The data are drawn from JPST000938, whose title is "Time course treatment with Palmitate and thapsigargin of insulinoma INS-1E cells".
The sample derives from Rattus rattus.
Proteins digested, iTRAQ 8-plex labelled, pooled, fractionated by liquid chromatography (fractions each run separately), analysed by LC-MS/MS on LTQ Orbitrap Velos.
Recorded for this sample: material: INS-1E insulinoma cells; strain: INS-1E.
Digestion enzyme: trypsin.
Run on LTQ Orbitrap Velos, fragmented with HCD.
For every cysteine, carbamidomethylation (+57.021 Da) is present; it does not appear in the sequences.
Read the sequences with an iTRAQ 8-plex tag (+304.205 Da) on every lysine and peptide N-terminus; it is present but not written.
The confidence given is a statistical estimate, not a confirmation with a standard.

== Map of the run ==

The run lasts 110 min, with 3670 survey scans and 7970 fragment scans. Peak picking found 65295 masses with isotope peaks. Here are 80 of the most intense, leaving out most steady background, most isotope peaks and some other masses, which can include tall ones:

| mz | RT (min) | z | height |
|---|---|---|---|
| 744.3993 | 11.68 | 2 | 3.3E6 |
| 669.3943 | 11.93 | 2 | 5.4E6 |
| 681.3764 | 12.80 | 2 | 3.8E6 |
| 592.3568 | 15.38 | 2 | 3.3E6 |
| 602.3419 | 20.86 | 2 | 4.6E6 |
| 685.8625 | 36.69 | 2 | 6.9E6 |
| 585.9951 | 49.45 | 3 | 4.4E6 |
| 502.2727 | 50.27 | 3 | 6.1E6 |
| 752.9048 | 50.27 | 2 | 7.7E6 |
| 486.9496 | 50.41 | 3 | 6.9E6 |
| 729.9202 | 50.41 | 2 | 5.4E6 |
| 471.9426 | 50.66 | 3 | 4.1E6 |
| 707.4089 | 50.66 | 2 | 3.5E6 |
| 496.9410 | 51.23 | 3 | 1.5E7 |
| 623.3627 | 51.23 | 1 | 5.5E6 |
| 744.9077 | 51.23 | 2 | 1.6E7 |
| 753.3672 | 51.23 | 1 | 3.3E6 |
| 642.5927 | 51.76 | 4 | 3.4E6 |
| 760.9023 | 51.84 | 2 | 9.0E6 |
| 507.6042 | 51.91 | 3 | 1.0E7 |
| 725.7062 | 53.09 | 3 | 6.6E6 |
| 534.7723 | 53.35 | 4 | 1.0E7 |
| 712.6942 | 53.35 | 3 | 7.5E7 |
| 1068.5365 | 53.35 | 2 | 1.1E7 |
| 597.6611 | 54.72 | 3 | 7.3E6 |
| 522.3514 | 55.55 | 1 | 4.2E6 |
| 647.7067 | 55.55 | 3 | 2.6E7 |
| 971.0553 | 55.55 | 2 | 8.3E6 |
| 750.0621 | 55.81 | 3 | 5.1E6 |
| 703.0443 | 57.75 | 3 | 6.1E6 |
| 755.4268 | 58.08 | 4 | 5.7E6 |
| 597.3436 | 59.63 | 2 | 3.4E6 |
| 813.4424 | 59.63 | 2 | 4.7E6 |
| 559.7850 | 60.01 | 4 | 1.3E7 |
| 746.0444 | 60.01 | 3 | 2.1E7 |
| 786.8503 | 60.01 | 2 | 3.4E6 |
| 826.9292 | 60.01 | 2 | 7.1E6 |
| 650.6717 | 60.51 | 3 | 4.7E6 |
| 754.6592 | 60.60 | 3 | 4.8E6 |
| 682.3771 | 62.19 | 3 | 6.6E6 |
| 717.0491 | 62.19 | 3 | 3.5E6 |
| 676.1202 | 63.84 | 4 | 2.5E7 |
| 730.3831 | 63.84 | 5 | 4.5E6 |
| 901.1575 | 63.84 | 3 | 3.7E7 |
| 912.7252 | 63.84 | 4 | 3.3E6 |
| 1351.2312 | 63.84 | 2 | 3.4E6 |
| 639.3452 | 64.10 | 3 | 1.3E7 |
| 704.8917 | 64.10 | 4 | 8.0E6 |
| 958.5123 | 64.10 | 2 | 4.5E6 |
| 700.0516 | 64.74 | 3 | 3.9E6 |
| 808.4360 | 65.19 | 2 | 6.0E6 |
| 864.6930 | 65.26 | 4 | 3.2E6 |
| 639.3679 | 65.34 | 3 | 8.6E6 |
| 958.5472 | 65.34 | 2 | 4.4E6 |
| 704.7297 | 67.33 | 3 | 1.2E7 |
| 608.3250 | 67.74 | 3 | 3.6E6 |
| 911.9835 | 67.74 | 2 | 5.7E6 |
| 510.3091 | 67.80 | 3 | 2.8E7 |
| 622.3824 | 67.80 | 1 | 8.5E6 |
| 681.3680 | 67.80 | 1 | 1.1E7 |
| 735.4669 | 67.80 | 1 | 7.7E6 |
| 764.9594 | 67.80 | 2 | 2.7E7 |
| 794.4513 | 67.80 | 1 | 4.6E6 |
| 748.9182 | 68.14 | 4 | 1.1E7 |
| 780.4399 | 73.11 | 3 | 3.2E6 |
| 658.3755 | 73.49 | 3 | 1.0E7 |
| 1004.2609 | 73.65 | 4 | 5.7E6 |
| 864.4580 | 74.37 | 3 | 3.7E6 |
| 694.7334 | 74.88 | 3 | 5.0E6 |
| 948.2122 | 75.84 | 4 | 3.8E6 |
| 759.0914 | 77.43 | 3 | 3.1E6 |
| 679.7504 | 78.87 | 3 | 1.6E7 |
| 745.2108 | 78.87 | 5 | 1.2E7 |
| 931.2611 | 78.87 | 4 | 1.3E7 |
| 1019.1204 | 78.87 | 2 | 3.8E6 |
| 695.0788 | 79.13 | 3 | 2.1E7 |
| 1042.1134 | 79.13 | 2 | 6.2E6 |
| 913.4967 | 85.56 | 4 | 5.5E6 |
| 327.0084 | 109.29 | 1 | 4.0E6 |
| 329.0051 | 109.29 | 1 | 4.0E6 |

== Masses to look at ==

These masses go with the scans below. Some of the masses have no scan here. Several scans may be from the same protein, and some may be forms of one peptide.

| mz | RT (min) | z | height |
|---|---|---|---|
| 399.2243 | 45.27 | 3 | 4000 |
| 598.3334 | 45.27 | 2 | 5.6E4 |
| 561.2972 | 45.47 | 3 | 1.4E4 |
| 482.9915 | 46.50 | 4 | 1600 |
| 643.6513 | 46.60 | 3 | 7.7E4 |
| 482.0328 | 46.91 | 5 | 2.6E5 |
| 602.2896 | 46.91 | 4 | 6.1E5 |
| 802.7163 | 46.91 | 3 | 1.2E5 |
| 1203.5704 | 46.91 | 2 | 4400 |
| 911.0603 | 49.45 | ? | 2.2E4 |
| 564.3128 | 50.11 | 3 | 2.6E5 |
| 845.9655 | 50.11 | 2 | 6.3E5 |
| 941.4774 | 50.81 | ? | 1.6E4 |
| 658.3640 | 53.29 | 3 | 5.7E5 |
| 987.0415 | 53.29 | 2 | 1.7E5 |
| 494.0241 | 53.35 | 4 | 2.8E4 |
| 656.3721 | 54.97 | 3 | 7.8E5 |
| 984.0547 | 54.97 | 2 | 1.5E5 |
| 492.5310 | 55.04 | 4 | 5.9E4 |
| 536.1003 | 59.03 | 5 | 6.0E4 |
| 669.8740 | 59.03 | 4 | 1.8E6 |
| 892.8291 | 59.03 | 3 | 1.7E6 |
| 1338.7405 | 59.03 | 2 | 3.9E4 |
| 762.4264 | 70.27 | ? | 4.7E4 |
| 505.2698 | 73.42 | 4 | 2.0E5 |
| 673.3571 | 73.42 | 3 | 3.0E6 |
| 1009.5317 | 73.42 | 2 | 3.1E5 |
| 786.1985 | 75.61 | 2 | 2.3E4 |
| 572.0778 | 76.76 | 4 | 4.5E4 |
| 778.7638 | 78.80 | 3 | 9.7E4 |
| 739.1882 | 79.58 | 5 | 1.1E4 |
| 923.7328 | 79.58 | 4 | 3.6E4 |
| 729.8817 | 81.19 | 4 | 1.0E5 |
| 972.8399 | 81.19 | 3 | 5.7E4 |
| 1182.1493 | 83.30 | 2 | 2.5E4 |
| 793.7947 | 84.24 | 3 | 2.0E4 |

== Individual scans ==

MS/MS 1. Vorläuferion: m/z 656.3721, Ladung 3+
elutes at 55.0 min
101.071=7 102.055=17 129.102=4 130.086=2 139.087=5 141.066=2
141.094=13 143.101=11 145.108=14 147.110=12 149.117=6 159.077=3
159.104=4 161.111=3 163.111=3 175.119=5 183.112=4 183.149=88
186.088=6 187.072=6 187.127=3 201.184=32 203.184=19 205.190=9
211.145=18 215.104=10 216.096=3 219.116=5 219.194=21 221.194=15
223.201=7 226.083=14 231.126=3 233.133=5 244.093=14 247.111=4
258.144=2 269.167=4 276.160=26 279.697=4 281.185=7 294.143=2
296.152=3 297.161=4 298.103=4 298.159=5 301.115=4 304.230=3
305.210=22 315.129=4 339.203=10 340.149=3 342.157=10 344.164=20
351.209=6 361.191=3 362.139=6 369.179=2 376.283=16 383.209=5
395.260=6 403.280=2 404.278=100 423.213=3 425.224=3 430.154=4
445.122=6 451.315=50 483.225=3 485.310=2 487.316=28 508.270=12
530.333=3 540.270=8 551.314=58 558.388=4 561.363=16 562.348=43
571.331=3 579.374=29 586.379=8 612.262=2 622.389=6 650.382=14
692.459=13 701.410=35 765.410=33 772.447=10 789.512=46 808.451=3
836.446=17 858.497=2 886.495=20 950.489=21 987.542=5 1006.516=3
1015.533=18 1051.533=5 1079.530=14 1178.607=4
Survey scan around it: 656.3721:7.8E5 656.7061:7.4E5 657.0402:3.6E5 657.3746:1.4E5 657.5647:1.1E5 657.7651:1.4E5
Fragment assignments: 101.071 [imm(Q)]; 102.055 [imm(E)]; 301.115 [DAN internal]; 305.210 [intact tag]; 315.129 [ANE internal]; 339.203 [PIQ internal]; 362.139 [M[Oxidation]VD internal]; 376.283 [a(1)]; 395.260 [y(4)++]; 404.278 [b(1)]; 430.154 [DANE internal]; 451.315 [y(1)]; 487.316 [b(2)-CH4SO]; 551.314 [b(2)]; 561.363 [y(2)-H2O]; 562.348 [y(2)-NH3]; 579.374 [y(2)]; 586.379 [b(3)-CH4SO]; 622.389 [a(3)]; 650.382 [b(3)]; 692.459 [y(3)]; 701.410 [b(4)-CH4SO]; 765.410 [b(4)]; 772.447 [b(5)-CH4SO]; 789.512 [y(4)]; 808.451 [a(5)]; 836.446 [b(5)]; 886.495 [b(6)-CH4SO]; 950.489 [b(6)]; 1015.533 [b(7)-CH4SO]; 1051.533 [a(7)]; 1079.530 [b(7)]; 1178.607 [b(8)]
Call: VM[Oxidation]VDANEVPIQK (99%)
From: Glycine amidinotransferase, mitochondrial (Gatm, P50442, Rattus norvegicus)

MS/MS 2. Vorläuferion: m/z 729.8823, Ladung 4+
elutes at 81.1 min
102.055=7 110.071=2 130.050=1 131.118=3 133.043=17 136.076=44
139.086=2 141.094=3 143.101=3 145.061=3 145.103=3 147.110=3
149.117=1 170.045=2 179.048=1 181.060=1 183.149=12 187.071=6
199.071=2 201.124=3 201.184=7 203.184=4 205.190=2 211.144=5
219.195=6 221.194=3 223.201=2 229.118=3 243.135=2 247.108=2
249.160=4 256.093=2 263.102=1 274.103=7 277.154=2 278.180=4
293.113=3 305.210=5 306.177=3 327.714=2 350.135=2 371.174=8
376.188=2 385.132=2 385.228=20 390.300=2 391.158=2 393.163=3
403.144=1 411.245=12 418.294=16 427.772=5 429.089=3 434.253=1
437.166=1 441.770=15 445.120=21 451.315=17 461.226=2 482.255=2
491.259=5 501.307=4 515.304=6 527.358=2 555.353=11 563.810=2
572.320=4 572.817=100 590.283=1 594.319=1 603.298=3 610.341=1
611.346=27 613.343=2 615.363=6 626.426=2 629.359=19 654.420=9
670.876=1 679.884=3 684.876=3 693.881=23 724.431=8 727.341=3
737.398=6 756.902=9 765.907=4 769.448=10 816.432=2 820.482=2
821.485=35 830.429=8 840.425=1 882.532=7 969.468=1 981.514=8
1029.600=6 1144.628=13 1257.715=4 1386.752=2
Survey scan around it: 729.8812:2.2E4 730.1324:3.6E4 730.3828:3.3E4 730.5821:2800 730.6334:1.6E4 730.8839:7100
Fragment assignments: 102.055 [imm(E)]; 110.071 [imm(H)]; 133.043 [imm(C(cam))]; 136.076 [imm(Y)]; 145.061 [SG internal]; 183.149 [PL-CO internal]; 187.071 [GE internal]; 201.124 [DL-CO internal]; 211.144 [PL internal]; 229.118 [DL internal]; 243.135 [LE internal]; 249.160 [YL-CO internal]; 256.093 [ESG-H2O internal]; 263.102 [FD internal]; 274.103 [ESG internal]; 277.154 [YL internal]; 278.180 [b(2)++]; 293.113 [EY internal]; 305.210 [intact tag]; 306.177 [y(2)++]; 327.714 [b(3)++]; 350.135 [GEY internal]; 371.174 [LCP internal]; 376.188 [DLF internal]; 385.228 [b(4)++]; 390.300 [a(1)]; 403.144 [ESGE internal]; 411.245 [y(4)++]; 418.294 [b(1)]; 437.166 [SGEY internal]; 441.770 [b(5)++]; 451.315 [y(1)]; 491.259 [y(5)++]; 515.304 [b(6)++]; 527.358 [a(2)]; 555.353 [b(2)]; 563.810 [b(7)-H2O++]; 572.817 [b(7)++]; 594.319 [y(2)-NH3]; 611.346 [y(2)]; 626.426 [a(3)]; 629.359 [b(8)++]; 654.420 [b(3)]; 684.876 [b(9)-H2O++]; 693.881 [b(9)++]; 724.431 [y(3)]; 737.398 [b(10)++]; 756.902 [b(11)-H2O++]; 765.907 [b(11)++]; 769.448 [b(4)]; 821.485 [y(4)]; 830.429 [b(12)++]; 882.532 [b(5)]; 981.514 [y(5)]; 1029.600 [b(6)]; 1144.628 [b(7)]; 1257.715 [b(8)]; 1386.752 [b(9)]
Call: IHVDLFDLESGEYLCPLCK (99%)
From: E3 ubiquitin-protein ligase (Ubr1, D5MTG9, Rattus norvegicus)

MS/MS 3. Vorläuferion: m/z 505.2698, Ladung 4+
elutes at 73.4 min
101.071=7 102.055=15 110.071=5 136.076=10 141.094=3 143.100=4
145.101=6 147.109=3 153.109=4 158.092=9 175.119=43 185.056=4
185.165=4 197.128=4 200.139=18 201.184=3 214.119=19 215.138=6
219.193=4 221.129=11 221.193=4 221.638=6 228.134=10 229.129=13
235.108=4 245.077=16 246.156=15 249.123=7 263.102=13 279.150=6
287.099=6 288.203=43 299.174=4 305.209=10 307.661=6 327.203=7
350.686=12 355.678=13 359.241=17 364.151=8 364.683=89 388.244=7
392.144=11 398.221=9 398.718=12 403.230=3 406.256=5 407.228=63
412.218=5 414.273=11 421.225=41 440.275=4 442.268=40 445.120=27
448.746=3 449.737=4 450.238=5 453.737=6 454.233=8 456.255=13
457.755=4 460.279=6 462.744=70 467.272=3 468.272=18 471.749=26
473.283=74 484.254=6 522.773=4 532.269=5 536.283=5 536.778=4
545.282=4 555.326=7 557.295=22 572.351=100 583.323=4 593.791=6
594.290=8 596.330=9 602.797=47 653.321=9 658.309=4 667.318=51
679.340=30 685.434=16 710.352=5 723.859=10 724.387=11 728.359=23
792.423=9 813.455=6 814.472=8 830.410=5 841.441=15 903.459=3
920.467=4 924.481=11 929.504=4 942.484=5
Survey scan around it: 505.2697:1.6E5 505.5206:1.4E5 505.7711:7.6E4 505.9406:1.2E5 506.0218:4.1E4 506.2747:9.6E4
Fragment assignments: 102.055 [imm(E)]; 110.071 [imm(H)]; 158.092 [y(1)-NH3]; 175.119 [y(1)]; 197.128 [IT-H2O internal]; 200.139 [NI-CO internal]; 214.119 [VN internal]; 215.138 [IT internal]; 221.129 [TF-CO internal]; 221.638 [b(1)++]; 228.134 [NI internal]; 229.129 [y(2)-NH3]; 235.108 [FD-CO internal]; 245.077 [DE internal]; 246.156 [y(2)]; 249.123 [TF internal]; 263.102 [FD internal]; 279.150 [b(2)++]; 287.099 [N[Deamidated]GN internal]; 299.174 [NIA internal]; 305.209 [intact tag]; 307.661 [b(3)++]; 327.203 [IVN internal]; 355.678 [b(4)-H2O++]; 359.241 [y(3)]; 364.151 [TFD internal]; 364.683 [b(4)++]; 392.144 [FDE internal]; 412.218 [b(5)-H2O++]; 414.273 [a(1)]; 421.225 [b(5)++]; 442.268 [b(1)]; 456.255 [y(4)-NH3]; 462.744 [b(6)-H2O++]; 471.749 [b(6)++]; 473.283 [y(4)]; 536.283 [b(7)-H2O++]; 536.778 [b(7)-NH3++]; 545.282 [b(7)++]; 555.326 [y(5)-NH3]; 557.295 [b(2)]; 572.351 [y(5)]; 593.791 [b(8)-H2O++]; 594.290 [b(8)-NH3++]; 602.797 [b(8)++]; 658.309 [b(9)-H2O++]; 667.318 [b(9)++]; 685.434 [y(6)]; 710.352 [b(4)-H2O]; 723.859 [b(10)++]; 728.359 [b(4)]; 813.455 [a(5)]; 814.472 [y(7)]; 830.410 [b(12)++]; 841.441 [b(5)]; 924.481 [b(6)-H2O]; 929.504 [y(8)]; 942.484 [b(6)]
Call: HN[Deamidated]GNITFDEIVNIAR (99%)
From: Large ribosomal subunit protein uL11 (Rpl12, P23358, Rattus norvegicus)

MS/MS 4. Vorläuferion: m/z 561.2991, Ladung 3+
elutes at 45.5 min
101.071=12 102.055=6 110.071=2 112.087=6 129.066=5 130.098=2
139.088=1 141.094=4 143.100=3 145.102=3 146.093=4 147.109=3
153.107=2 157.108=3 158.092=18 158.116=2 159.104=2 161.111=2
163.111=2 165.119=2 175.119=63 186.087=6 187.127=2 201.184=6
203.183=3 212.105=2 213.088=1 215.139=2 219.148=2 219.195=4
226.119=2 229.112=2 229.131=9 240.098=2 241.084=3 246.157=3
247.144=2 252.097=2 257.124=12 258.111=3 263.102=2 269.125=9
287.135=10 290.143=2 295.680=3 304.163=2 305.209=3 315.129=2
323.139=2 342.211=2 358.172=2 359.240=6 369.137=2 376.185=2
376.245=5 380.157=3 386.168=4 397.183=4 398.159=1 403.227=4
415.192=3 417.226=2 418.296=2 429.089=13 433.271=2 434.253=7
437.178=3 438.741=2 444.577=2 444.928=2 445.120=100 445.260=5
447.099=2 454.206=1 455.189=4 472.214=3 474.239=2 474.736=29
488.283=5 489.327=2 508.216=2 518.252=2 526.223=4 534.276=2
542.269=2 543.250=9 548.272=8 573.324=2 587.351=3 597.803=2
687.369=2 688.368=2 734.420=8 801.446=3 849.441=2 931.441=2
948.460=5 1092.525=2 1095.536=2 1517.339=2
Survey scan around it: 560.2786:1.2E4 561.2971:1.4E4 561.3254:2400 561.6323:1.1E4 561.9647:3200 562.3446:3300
Fragment assignments: 102.055 [imm(E)]; 112.087 [imm(R-NH3)]; 157.108 [y(1)-H2O]; 158.092 [y(1)-NH3]; 175.119 [y(1)]; 229.131 [y(2)-NH3]; 246.157 [y(2)]; 295.680 [b(2)++]; 305.209 [intact tag]; 342.211 [y(3)-NH3]; 358.172 [FVE-H2O internal]; 359.240 [y(3)]; 376.185 [FVE internal]; 417.226 [b(4)++]; 434.253 [b(1)]; 474.736 [b(5)++]; 488.283 [y(4)]; 548.272 [b(6)++]; 573.324 [b(2)-NH3]; 587.351 [y(5)]; 597.803 [b(7)++]; 687.369 [b(3)-NH3]; 734.420 [y(6)]; 849.441 [y(7)]; 931.441 [b(5)-NH3]; 948.460 [b(5)]; 1092.525 [y(9)]; 1095.536 [b(6)]
Call: ERNEDFVEIAR (99%)
From: Synaptojanin-1 (Synj1, Q62910, Rattus norvegicus)

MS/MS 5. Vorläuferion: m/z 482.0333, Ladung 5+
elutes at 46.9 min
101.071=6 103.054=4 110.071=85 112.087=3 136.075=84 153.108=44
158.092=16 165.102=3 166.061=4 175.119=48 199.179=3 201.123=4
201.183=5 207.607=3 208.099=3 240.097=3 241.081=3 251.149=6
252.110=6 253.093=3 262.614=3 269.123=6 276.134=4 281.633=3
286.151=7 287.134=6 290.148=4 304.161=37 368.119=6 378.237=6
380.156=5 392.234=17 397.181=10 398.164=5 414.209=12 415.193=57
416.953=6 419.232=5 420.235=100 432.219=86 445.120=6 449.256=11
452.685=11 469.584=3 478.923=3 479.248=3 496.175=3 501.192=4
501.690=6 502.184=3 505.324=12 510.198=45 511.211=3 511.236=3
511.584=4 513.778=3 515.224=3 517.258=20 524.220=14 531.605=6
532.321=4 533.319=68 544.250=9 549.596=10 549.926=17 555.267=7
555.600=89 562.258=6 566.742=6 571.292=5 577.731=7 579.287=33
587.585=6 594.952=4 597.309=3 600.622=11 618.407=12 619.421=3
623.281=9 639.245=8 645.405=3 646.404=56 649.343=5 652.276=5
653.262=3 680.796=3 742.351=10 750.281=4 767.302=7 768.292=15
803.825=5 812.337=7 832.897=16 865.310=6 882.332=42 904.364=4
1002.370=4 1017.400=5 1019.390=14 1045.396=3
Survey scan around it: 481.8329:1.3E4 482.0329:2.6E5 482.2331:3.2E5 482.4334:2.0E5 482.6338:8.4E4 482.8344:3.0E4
Fragment assignments: 101.071 [imm(Q)]; 110.071 [imm(H)]; 112.087 [imm(R-NH3)]; 136.075 [imm(Y)]; 158.092 [y(1)-NH3]; 175.119 [y(1)]; 207.607 [y(3)-H2O++]; 208.099 [y(3)-NH3++]; 251.149 [LH internal]; 252.110 [HN internal]; 253.093 [HD internal]; 276.134 [FQ internal]; 281.633 [y(4)-NH3++]; 286.151 [y(2)-H2O]; 287.134 [y(2)-NH3]; 290.148 [y(4)++]; 304.161 [y(2)]; 368.119 [HDD internal]; 392.234 [b(4)++]; 414.209 [y(3)-H2O]; 415.193 [y(3)-NH3]; 420.235 [b(1)]; 432.219 [y(3)]; 449.256 [b(5)++]; 478.923 [b(9)+++]; 496.175 [HNED internal]; 505.324 [a(2)]; 513.778 [b(6)++]; 515.224 [NEDR internal]; 517.258 [b(10)+++]; 524.220 [DRHD internal]; 533.319 [b(2)]; 555.600 [b(11)+++]; 562.258 [y(4)-NH3]; 571.292 [b(7)++]; 579.287 [y(4)]; 587.585 [y(13)+++]; 618.407 [a(3)]; 619.421 [a(3) iso1]; 646.404 [b(3)]; 649.343 [b(8)++]; 742.351 [y(5)]; 803.825 [y(12)-NH3++]; 812.337 [y(12)++]; 832.897 [b(11)++]
Call: DLLHNEDRHDDYFQER (99%)
From: Cleavage and polyadenylation specificity factor subunit 7 (Cpsf7, Q5XI29, Rattus norvegicus)

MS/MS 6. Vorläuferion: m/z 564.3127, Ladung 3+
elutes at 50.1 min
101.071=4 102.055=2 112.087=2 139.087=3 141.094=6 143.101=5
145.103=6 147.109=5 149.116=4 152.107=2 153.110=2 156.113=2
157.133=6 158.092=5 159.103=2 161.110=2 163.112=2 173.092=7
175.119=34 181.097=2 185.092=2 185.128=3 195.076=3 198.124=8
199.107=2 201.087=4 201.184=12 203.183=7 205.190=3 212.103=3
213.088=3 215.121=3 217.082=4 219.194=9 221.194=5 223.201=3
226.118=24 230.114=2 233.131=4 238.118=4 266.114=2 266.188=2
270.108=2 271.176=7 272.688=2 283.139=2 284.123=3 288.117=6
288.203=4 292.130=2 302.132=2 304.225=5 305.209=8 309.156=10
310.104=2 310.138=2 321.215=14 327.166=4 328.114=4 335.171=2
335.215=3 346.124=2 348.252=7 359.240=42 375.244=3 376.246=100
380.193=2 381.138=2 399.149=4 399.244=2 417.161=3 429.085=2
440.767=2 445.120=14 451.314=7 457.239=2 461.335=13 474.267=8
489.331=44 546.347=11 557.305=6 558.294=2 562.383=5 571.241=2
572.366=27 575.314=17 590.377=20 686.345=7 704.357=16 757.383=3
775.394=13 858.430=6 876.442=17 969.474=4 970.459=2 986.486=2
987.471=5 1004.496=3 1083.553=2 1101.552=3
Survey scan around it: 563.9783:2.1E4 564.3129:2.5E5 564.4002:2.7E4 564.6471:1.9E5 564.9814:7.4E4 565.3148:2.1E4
Fragment assignments: 101.071 [imm(Q)]; 102.055 [imm(E)]; 112.087 [imm(R-NH3)]; 157.133 [AI-CO internal]; 158.092 [y(1)-NH3]; 173.092 [TA internal]; 175.119 [y(1)]; 181.097 [TP-H2O internal]; 185.128 [AI internal]; 198.124 [PQ-CO internal]; 199.107 [TP internal]; 201.087 [AE internal]; 212.103 [QT-H2O internal]; 217.082 [TD internal]; 226.118 [PQ internal]; 230.114 [QT internal]; 270.108 [TDA-H2O internal]; 271.176 [y(2)-NH3]; 284.123 [TAE-H2O internal]; 288.117 [TDA internal]; 288.203 [y(2)]; 302.132 [TAE internal]; 305.209 [intact tag]; 309.156 [TPQ-H2O internal]; 327.166 [TPQ internal]; 328.114 [ETD-H2O internal]; 346.124 [ETD internal]; 348.252 [a(1)]; 359.240 [y(3)]; 376.246 [b(1)]; 417.161 [AETD internal]; 457.239 [y(4)-NH3]; 461.335 [a(2)]; 474.267 [y(4)]; 489.331 [b(2)]; 557.305 [y(5)-H2O]; 562.383 [a(3)]; 572.366 [b(3)-H2O]; 575.314 [y(5)]; 590.377 [b(3)]; 686.345 [y(6)-H2O]; 704.357 [y(6)]; 757.383 [y(7)-H2O]; 775.394 [y(7)]; 858.430 [y(8)-H2O]; 876.442 [y(8)]; 986.486 [y(9)-H2O]; 987.471 [y(9)-NH3]; 1004.496 [y(9)]; 1101.552 [y(10)]
Call: ALTPQTAETDAIR (99%)
From: EARP and GARP complex-interacting protein 1 (Eipr1, Q5PPK9, Rattus norvegicus)

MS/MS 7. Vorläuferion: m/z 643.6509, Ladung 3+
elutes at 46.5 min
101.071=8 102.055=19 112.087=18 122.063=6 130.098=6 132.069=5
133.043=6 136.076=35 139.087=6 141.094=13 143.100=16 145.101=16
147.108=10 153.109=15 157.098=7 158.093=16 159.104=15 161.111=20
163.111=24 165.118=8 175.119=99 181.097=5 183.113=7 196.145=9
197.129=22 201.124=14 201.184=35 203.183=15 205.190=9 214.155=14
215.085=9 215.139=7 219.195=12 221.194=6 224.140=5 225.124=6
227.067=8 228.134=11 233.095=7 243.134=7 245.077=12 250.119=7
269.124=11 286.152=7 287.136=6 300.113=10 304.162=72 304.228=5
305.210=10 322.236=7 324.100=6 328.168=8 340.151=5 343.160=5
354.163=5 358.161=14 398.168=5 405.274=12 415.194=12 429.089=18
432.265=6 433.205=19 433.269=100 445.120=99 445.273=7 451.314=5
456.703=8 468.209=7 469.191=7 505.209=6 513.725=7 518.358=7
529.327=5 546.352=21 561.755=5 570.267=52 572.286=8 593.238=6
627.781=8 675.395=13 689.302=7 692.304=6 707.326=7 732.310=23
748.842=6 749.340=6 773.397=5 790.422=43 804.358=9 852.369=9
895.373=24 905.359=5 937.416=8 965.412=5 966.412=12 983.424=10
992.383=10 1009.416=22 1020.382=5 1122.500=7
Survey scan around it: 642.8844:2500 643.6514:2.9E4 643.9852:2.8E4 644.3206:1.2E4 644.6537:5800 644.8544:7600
Fragment assignments: 101.071 [imm(Q)]; 102.055 [imm(E)]; 112.087 [imm(R-NH3)]; 133.043 [imm(C(cam))]; 136.076 [imm(Y)]; 158.093 [y(1)-NH3]; 175.119 [y(1)]; 215.139 [LE-CO internal]; 225.124 [LE-H2O internal]; 227.067 [ED-H2O internal]; 228.134 [LN internal]; 243.134 [LE internal]; 245.077 [ED internal]; 286.152 [y(2)-H2O]; 287.136 [y(2)-NH3]; 304.162 [y(2)]; 305.210 [intact tag]; 324.100 [YC internal]; 340.151 [LED-H2O internal]; 343.160 [DLN internal]; 358.161 [LED internal]; 405.274 [a(1)]; 415.194 [y(3)-H2O]; 433.205 [y(3)]; 433.269 [b(1)]; 456.703 [y(6)++]; 505.209 [y(7)-NH3++]; 513.725 [y(7)++]; 518.358 [a(2)]; 529.327 [b(2)-NH3]; 546.352 [b(2)]; 561.755 [y(8)-NH3++]; 570.267 [y(8)++]; 627.781 [y(9)++]; 675.395 [b(3)]; 692.304 [y(10)++]; 732.310 [y(5)-NH3]; 748.842 [y(11)++]; 749.340 [y(5)]; 773.397 [b(4)-NH3]; 790.422 [b(4)]; 895.373 [y(6)-NH3]; 1009.416 [y(7)-NH3]; 1122.500 [y(8)-NH3]
Call: QLEDLNYCREER (99%)
From: Nuclear pore complex protein Nup88 (Nup88, O08658, Rattus norvegicus)

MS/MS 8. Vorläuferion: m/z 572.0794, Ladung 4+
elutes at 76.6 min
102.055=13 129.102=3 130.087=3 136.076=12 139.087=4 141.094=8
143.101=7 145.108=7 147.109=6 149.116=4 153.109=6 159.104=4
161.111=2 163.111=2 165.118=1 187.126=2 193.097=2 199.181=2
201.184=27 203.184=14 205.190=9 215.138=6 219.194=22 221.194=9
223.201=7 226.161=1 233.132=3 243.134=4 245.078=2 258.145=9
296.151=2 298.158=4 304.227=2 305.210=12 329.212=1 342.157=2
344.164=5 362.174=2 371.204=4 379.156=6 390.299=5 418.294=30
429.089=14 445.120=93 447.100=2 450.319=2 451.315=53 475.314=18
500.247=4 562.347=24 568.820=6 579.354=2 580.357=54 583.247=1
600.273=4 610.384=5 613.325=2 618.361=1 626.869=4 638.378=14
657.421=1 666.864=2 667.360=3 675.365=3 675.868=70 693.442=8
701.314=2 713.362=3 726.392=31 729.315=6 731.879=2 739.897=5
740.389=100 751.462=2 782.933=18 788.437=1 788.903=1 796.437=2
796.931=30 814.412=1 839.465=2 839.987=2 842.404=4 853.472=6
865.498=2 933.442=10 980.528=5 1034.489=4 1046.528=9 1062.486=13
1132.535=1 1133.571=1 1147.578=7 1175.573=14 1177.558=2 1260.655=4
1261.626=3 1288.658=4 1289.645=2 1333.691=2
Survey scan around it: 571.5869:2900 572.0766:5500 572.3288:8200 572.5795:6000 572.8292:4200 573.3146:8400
Fragment assignments: 102.055 [imm(E)]; 136.076 [imm(Y)]; 215.138 [EL-CO internal]; 226.161 [y(1)++]; 243.134 [EL internal]; 245.078 [DE internal]; 305.210 [intact tag]; 371.204 [DRV internal]; 390.299 [a(1)]; 418.294 [b(1)]; 451.315 [y(1)]; 475.314 [b(2)]; 500.247 [RVDE internal]; 562.347 [y(2)-H2O]; 568.820 [b(7)++]; 580.357 [y(2)]; 610.384 [a(3)]; 618.361 [b(8)++]; 638.378 [b(3)]; 666.864 [b(9)-H2O++]; 667.360 [b(9)-NH3++]; 675.868 [b(9)++]; 693.442 [y(3)]; 731.879 [b(10)-NH3++]; 740.389 [b(10)++]; 751.462 [b(4)]; 796.931 [b(11)++]; 853.472 [b(12)++]; 865.498 [b(5)]; 980.528 [b(6)]; 1333.691 [b(9)-NH3]
Call: IGYLNDRVDELLEK (99%)
From: 5'-nucleotidase (Nt5c3a, A6K120, Rattus norvegicus)

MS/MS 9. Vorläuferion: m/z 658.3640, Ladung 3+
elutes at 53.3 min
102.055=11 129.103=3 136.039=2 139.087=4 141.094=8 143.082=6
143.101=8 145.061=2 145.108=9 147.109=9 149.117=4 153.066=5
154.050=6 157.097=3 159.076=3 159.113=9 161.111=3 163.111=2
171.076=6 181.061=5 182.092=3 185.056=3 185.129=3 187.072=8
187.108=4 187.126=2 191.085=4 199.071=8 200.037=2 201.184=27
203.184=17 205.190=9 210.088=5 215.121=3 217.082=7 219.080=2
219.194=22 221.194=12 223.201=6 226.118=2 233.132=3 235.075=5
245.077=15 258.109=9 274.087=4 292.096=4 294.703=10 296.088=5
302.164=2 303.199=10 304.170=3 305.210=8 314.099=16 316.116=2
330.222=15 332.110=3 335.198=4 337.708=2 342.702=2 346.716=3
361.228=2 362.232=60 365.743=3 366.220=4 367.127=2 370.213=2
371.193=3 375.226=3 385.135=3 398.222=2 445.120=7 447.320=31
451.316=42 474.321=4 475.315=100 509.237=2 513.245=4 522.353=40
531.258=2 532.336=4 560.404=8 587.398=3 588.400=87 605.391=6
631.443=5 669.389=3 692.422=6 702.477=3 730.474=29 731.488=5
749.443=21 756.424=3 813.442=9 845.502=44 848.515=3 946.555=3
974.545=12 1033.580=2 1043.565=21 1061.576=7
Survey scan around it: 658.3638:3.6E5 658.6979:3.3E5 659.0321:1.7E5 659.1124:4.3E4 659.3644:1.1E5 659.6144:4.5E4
Fragment assignments: 102.055 [imm(E)]; 129.103 [VG-CO internal]; 143.082 [AA internal]; 145.061 [GS internal]; 157.097 [VG internal]; 159.076 [AD-CO internal]; 159.113 [SV-CO internal]; 185.129 [LA internal]; 187.072 [AD internal]; 187.108 [SV internal]; 191.085 [M[Oxidation]A-CO internal]; 199.071 [ES-H2O internal]; 217.082 [ES internal]; 219.080 [M[Oxidation]A internal]; 235.075 [SM[Oxidation] internal]; 245.077 [DE internal]; 258.109 [AAD internal]; 274.087 [GSM[Oxidation]-H2O internal]; 292.096 [GSM[Oxidation] internal]; 303.199 [y(3)-CH4SO++]; 305.210 [intact tag]; 314.099 [DES-H2O internal]; 316.116 [ADE internal]; 332.110 [DES internal]; 335.198 [y(3)++]; 362.232 [b(1)]; 371.193 [LAAD internal]; 398.222 [y(5)-H2O++]; 447.320 [a(2)]; 451.316 [y(1)]; 475.315 [b(2)]; 522.353 [y(2)]; 560.404 [a(3)]; 588.400 [b(3)]; 605.391 [y(3)-CH4SO]; 669.389 [y(3)]; 692.422 [y(4)-CH4SO]; 702.477 [a(5)]; 730.474 [b(5)]; 731.488 [b(5) iso1]; 749.443 [y(5)-CH4SO]; 756.424 [y(4)]; 813.442 [y(5)]; 845.502 [b(6)]; 848.515 [y(6)-CH4SO]; 946.555 [a(7)]; 974.545 [b(7)]; 1033.580 [a(8)]; 1043.565 [b(8)-H2O]; 1061.576 [b(8)]
Call: GILAADESVGSM[Oxidation]AK (99%)
From: Fructose-bisphosphate aldolase C (Aldoc, P09117, Rattus norvegicus)

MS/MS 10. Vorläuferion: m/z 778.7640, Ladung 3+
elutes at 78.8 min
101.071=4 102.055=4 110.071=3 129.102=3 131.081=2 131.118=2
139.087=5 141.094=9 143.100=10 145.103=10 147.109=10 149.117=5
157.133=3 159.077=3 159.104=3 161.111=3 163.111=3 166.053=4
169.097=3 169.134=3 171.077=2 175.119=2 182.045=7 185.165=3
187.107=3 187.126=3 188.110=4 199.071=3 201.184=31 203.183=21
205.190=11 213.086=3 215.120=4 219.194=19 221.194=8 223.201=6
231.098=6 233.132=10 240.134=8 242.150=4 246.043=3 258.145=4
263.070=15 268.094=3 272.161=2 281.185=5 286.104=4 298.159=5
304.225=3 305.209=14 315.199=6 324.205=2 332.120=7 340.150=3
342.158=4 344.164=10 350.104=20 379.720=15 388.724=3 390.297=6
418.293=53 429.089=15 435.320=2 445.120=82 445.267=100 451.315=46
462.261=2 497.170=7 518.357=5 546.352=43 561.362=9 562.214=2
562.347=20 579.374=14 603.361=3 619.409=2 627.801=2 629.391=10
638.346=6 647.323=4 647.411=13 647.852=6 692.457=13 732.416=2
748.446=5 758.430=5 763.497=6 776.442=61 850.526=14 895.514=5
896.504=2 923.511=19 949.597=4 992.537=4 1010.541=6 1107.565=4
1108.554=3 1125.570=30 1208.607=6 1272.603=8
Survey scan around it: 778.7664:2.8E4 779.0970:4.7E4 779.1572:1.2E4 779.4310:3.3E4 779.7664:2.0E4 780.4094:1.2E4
Fragment assignments: 101.071 [imm(Q)]; 102.055 [imm(E)]; 240.134 [VSA-H2O internal]; 258.145 [VSA internal]; 272.161 [SAL internal]; 305.209 [intact tag]; 350.104 [SDM[Oxidation] internal]; 390.297 [a(1)]; 418.293 [b(1)]; 451.315 [y(1)]; 497.170 [FSDM[Oxidation] internal]; 518.357 [a(2)]; 546.352 [b(2)]; 561.362 [y(2)-H2O]; 562.347 [y(2)-NH3]; 579.374 [y(2)]; 619.409 [a(3)]; 629.391 [b(3)-H2O]; 692.457 [y(3)]; 748.446 [a(4)]; 758.430 [b(4)-H2O]; 763.497 [y(4)]; 776.442 [b(4)]; 850.526 [y(5)]; 895.514 [a(5)]; 896.504 [a(5) iso1]; 923.511 [b(5)]; 949.597 [y(6)]; 992.537 [b(6)-H2O]; 1010.541 [b(6)]; 1107.565 [b(7)-H2O]; 1108.554 [b(7)-H2O iso1]; 1125.570 [b(7)]; 1208.607 [b(8)-CH4SO]; 1272.603 [b(8)]
Call: LQTEFSDM[Oxidation]IVSALQK (99%)
From: Guanylyl cyclase C (Gucy2c, P23897, Rattus norvegicus)

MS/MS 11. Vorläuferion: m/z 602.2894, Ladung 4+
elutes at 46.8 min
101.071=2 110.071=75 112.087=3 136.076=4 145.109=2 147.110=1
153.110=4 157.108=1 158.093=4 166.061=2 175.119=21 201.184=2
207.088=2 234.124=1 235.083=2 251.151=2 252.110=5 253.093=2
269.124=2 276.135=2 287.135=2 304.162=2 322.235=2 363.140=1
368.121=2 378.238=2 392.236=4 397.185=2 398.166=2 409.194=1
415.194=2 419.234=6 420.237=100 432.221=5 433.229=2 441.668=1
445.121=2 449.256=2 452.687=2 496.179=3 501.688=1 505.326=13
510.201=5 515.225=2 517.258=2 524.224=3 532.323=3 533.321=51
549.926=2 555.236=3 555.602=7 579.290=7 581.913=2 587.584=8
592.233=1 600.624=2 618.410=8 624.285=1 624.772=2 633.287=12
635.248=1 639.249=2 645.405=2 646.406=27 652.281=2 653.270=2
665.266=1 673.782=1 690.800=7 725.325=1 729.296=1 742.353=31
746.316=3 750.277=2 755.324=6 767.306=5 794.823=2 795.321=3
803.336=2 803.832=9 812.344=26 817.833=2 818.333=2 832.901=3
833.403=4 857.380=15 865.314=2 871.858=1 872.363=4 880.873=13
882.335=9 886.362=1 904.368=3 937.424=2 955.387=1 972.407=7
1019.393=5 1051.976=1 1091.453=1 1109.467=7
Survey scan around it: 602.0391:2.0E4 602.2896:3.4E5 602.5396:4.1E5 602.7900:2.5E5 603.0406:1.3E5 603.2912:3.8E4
The same neutral mass as scan 5, at another charge and at about the same time. Shared peaks include that scan's b(11)+++, y(1), y(2), y(3), y(4), y(5), y(12)++ and y(13)+++.
Fragment assignments: 101.071 [imm(Q)]; 110.071 [imm(H)]; 112.087 [imm(R-NH3)]; 136.076 [imm(Y)]; 157.108 [y(1)-H2O]; 158.093 [y(1)-NH3]; 175.119 [y(1)]; 251.151 [LH internal]; 252.110 [HN internal]; 253.093 [HD internal]; 276.135 [FQ internal]; 287.135 [y(2)-NH3]; 304.162 [y(2)]; 368.121 [HDD internal]; 392.236 [b(4)++]; 409.194 [DRH internal]; 415.194 [y(3)-NH3]; 420.237 [b(1)]; 432.221 [y(3)]; 433.229 [b(8)+++]; 449.256 [b(5)++]; 496.179 [HNED internal]; 505.326 [a(2)]; 515.225 [NEDR internal]; 517.258 [b(10)+++]; 524.224 [DRHD internal]; 533.321 [b(2)]; 555.236 [y(8)++]; 555.602 [b(11)+++]; 579.290 [y(4)]; 587.584 [y(13)+++]; 618.410 [a(3)]; 624.285 [y(9)-H2O++]; 624.772 [y(9)-NH3++]; 633.287 [y(9)++]; 646.406 [b(3)]; 690.800 [y(10)++]; 725.325 [y(5)-NH3]; 742.353 [y(5)]; 746.316 [y(11)-H2O++]; 755.324 [y(11)++]; 803.336 [y(12)-H2O++]; 803.832 [y(12)-NH3++]; 812.344 [y(12)++]; 832.901 [b(11)++]; 833.403 [b(11)++ iso1]; 857.380 [y(6)]; 872.363 [y(13)-NH3++]; 880.873 [y(13)++]; 937.424 [y(14)++]; 955.387 [y(7)-NH3]; 972.407 [y(7)]; 1091.453 [y(8)-H2O]; 1109.467 [y(8)]
Call: DLLHNEDRHDDYFQER (99%)
From: Cleavage and polyadenylation specificity factor subunit 7 (Cpsf7, Q5XI29, Rattus norvegicus)

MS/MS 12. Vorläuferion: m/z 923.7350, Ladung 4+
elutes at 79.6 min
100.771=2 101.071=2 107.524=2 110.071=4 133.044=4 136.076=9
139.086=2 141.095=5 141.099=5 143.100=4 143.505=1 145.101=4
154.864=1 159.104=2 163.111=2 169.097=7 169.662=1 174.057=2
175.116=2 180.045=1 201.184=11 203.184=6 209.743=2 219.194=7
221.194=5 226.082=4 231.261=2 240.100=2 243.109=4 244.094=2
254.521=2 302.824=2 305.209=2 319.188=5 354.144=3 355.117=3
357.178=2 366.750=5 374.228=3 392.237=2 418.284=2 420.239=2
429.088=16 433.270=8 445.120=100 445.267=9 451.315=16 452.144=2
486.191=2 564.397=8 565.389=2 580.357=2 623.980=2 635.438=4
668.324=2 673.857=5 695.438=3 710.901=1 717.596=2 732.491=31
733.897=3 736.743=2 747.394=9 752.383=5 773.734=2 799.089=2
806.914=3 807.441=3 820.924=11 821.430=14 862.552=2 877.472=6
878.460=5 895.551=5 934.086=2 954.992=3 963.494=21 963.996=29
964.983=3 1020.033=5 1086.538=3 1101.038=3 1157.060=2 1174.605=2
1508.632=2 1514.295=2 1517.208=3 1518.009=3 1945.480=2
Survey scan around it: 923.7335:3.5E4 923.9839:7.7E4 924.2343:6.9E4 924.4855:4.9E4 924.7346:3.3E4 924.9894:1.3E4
Fragment assignments: 101.071 [imm(Q)]; 133.044 [imm(C(cam))]; 136.076 [imm(Y)]; 305.209 [intact tag]; 357.178 [QDL internal]; 366.750 [y(4)++]; 433.270 [b(1)]; 451.315 [y(1)]; 486.191 [NQQD internal]; 564.397 [y(2)]; 635.438 [y(3)]; 673.857 [b(9)++]; 732.491 [y(4)]; 747.394 [b(10)++]; 752.383 [b(4)]; 820.924 [b(11)++]; 821.430 [b(11)++ iso1]; 877.472 [b(12)++]; 895.551 [y(5)]; 954.992 [b(14)-NH3++]; 963.494 [b(6)]; 1020.033 [b(15)++]; 1157.060 [b(17)++]
Call: QGFDNPRVQFFIGDLCNQQDLYPALK (99%)
From: Sterol-4-alpha-carboxylate 3-dehydrogenase, decarboxylating (Nsdhl, Q5PPL3, Rattus norvegicus)

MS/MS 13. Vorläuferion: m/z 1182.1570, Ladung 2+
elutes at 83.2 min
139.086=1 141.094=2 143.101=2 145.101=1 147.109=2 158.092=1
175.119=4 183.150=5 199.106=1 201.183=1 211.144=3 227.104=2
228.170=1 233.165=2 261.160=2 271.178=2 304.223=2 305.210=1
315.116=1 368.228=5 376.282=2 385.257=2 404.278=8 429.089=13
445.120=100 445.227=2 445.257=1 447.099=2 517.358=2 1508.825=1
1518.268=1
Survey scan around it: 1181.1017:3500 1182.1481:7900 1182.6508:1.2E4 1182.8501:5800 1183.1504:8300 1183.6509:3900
Fragment assignments: no assignments
Call: unassigned

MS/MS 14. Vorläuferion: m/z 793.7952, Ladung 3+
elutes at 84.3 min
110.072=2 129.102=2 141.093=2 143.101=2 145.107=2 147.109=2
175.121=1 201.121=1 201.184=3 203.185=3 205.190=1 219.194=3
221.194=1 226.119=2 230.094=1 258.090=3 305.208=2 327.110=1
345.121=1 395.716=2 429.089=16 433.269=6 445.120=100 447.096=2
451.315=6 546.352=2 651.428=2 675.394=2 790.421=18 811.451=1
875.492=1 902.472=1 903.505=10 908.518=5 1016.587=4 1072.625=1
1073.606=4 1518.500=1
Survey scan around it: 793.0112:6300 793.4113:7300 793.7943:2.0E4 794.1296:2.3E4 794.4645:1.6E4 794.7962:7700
Fragment assignments: 305.208 [intact tag]; 327.110 [PCS-H2O internal]; 345.121 [PCS internal]; 433.269 [b(1)]; 451.315 [y(1)]; 546.352 [b(2)]; 651.428 [y(3)]; 675.394 [b(3)]; 790.421 [b(4)]; 903.505 [b(5)]; 908.518 [y(5)]; 1016.587 [b(6)]; 1073.606 [b(7)]
Call: QLEDLLGVSLVPCSLK (99%)
From: Centromere protein R (Itgb3bp, Q5U1Z7, Rattus norvegicus)

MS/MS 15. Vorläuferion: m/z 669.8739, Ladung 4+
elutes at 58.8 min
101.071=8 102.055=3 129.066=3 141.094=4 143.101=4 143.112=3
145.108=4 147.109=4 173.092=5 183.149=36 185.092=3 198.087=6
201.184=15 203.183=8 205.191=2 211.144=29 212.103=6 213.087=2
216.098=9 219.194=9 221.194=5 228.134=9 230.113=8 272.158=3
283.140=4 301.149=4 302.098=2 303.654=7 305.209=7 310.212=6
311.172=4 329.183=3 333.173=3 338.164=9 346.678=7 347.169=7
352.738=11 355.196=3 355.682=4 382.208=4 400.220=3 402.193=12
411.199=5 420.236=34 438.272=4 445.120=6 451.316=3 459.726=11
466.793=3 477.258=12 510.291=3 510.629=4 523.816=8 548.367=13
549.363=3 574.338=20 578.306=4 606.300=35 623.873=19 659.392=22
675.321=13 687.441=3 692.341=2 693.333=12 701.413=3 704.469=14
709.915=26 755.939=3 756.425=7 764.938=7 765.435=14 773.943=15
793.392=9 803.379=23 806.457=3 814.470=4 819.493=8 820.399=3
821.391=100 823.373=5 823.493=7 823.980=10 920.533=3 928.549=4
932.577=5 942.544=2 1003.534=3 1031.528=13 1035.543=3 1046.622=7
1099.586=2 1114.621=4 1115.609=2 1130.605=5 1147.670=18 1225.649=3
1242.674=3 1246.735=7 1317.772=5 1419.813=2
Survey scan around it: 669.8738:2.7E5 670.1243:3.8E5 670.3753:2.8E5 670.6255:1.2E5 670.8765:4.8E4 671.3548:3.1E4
Fragment assignments: 101.071 [imm(Q)]; 102.055 [imm(E)]; 173.092 [TA internal]; 183.149 [PL-CO internal]; 198.087 [SQ-H2O internal]; 211.144 [PL internal]; 212.103 [QT-H2O internal]; 216.098 [SQ internal]; 228.134 [VQ internal]; 230.113 [QT internal]; 272.158 [TAV internal]; 283.140 [QTA-H2O internal]; 301.149 [QTA internal]; 305.209 [intact tag]; 310.212 [PLV internal]; 311.172 [VQT-H2O internal]; 329.183 [VQT internal]; 352.738 [y(3)++]; 400.220 [VQTA internal]; 420.236 [b(1)]; 438.272 [QPLV internal]; 451.316 [y(1)]; 466.793 [y(5)++]; 477.258 [b(2)]; 523.816 [y(6)++]; 548.367 [y(2)]; 549.363 [y(2) iso1]; 574.338 [y(7)++]; 578.306 [a(3)]; 606.300 [b(3)]; 623.873 [y(8)++]; 659.392 [y(9)++]; 675.321 [b(4)-H2O]; 687.441 [y(3)-NH3]; 693.333 [b(4)]; 704.469 [y(3)]; 709.915 [y(10)++]; 764.938 [y(11)-H2O++]; 765.435 [y(11)-NH3++]; 773.943 [y(11)++]; 793.392 [a(5)]; 803.379 [b(5)-H2O]; 814.470 [y(12)-H2O++]; 819.493 [y(4)]; 821.391 [b(5)]; 928.549 [y(14)++]; 932.577 [y(5)]; 1003.534 [a(7)]; 1031.528 [b(7)]; 1046.622 [y(6)]; 1130.605 [b(8)]; 1147.670 [y(7)]; 1246.735 [y(8)]; 1317.772 [y(9)]
Call: N[Deamidated]GESQPLVQTAVTNIDRPK (99%)
From: Fibronectin (Fn1, P04937, Rattus norvegicus)

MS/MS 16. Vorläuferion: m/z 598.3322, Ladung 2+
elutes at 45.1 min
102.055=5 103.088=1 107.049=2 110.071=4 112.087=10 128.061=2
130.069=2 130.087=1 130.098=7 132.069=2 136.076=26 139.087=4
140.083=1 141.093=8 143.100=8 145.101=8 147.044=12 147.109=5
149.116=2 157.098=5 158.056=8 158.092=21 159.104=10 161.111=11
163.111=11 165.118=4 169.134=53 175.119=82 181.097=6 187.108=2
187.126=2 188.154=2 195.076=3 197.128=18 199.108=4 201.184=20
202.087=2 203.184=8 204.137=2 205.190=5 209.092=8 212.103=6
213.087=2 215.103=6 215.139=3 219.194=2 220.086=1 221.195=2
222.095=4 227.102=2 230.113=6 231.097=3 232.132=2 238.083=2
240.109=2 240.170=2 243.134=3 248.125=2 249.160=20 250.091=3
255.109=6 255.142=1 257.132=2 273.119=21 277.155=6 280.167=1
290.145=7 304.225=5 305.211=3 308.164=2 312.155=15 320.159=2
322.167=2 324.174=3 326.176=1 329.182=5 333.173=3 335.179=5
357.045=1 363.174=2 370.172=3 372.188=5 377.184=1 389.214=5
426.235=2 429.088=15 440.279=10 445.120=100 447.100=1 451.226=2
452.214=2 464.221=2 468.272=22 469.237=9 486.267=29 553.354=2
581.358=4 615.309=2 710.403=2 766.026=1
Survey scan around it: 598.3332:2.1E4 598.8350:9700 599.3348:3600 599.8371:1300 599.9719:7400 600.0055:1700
Fragment assignments: 102.055 [imm(E)]; 112.087 [imm(R-NH3)]; 136.076 [imm(Y)]; 158.092 [y(1)-NH3]; 175.119 [y(1)]; 273.119 [y(2)-NH3]; 290.145 [y(2)]; 305.211 [intact tag]; 308.164 [EPV-H2O internal]; 312.155 [PVD internal]; 326.176 [EPV internal]; 372.188 [y(3)-NH3]; 389.214 [y(3)]; 440.279 [a(1)]; 468.272 [b(1)]; 469.237 [y(4)-NH3]; 486.267 [y(4)]; 581.358 [b(2)]; 615.309 [y(5)]; 710.403 [b(3)]
Call: YLEPVDR (99%)
From: Eukaryotic elongation factor 2 kinase (Eef2k, P70531, Rattus norvegicus)

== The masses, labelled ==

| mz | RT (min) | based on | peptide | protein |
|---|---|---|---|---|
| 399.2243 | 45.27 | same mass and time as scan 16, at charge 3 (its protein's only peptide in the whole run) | YLEPVDR | Eef2k (rests on one peptide) |
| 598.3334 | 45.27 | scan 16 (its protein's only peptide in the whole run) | YLEPVDR | Eef2k (rests on one peptide) |
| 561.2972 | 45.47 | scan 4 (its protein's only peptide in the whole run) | ERNEDFVEIAR | Synj1 (rests on one peptide) |
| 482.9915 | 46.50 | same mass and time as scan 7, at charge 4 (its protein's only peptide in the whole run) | QLEDLNYCREER | Nup88 (rests on one peptide) |
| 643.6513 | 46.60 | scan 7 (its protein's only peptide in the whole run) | QLEDLNYCREER | Nup88 (rests on one peptide) |
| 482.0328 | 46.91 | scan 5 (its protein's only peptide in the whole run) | DLLHNEDRHDDYFQER | Cpsf7 (rests on one peptide) |
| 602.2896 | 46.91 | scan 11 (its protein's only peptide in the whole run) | DLLHNEDRHDDYFQER | Cpsf7 (rests on one peptide) |
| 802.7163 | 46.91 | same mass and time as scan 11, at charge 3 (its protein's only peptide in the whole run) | DLLHNEDRHDDYFQER | Cpsf7 (rests on one peptide) |
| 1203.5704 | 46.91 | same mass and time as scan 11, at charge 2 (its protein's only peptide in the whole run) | DLLHNEDRHDDYFQER | Cpsf7 (rests on one peptide) |
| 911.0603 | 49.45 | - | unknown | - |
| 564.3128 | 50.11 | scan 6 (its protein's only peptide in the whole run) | ALTPQTAETDAIR | Eipr1 (rests on one peptide) |
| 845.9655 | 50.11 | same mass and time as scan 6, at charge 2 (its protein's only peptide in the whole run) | ALTPQTAETDAIR | Eipr1 (rests on one peptide) |
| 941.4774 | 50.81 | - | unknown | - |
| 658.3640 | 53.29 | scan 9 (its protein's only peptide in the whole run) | GILAADESVGSM[Oxidation]AK | Aldoc (rests on one peptide) |
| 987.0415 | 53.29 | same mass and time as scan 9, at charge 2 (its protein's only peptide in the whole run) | GILAADESVGSM[Oxidation]AK | Aldoc (rests on one peptide) |
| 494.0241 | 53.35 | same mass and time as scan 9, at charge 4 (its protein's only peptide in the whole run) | GILAADESVGSM[Oxidation]AK | Aldoc (rests on one peptide) |
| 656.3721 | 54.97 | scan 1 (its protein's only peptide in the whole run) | VM[Oxidation]VDANEVPIQK | Gatm (rests on one peptide) |
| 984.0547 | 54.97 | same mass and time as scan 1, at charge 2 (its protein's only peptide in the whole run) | VM[Oxidation]VDANEVPIQK | Gatm (rests on one peptide) |
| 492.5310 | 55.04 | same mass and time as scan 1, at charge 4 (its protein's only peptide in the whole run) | VM[Oxidation]VDANEVPIQK | Gatm (rests on one peptide) |
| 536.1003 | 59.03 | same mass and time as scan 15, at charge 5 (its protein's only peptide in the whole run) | N[Deamidated]GESQPLVQTAVTNIDRPK | Fn1 (rests on one peptide) |
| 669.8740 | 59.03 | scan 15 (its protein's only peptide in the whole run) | N[Deamidated]GESQPLVQTAVTNIDRPK | Fn1 (rests on one peptide) |
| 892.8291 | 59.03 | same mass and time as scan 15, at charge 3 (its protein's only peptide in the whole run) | N[Deamidated]GESQPLVQTAVTNIDRPK | Fn1 (rests on one peptide) |
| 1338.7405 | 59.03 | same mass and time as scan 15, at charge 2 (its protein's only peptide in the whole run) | N[Deamidated]GESQPLVQTAVTNIDRPK | Fn1 (rests on one peptide) |
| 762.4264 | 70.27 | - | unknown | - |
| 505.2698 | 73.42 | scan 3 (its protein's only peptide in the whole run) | HN[Deamidated]GNITFDEIVNIAR | Rpl12 (rests on one peptide) |
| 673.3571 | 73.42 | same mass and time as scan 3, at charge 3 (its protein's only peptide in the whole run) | HN[Deamidated]GNITFDEIVNIAR | Rpl12 (rests on one peptide) |
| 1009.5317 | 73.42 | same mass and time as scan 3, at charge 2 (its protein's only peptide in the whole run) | HN[Deamidated]GNITFDEIVNIAR | Rpl12 (rests on one peptide) |
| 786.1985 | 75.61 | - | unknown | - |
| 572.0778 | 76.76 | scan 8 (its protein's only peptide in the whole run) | IGYLNDRVDELLEK | Nt5c3a (rests on one peptide) |
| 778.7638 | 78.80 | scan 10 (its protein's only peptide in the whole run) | LQTEFSDM[Oxidation]IVSALQK | Gucy2c (rests on one peptide) |
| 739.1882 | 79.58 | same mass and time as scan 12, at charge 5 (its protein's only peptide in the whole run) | QGFDNPRVQFFIGDLCNQQDLYPALK | Nsdhl (rests on one peptide) |
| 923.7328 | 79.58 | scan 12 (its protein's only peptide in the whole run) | QGFDNPRVQFFIGDLCNQQDLYPALK | Nsdhl (rests on one peptide) |
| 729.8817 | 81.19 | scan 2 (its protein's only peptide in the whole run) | IHVDLFDLESGEYLCPLCK | Ubr1 (rests on one peptide) |
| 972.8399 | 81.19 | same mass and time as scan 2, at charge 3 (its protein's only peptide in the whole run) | IHVDLFDLESGEYLCPLCK | Ubr1 (rests on one peptide) |
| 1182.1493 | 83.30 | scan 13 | unknown | - |
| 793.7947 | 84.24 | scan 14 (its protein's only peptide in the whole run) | QLEDLLGVSLVPCSLK | Itgb3bp (rests on one peptide) |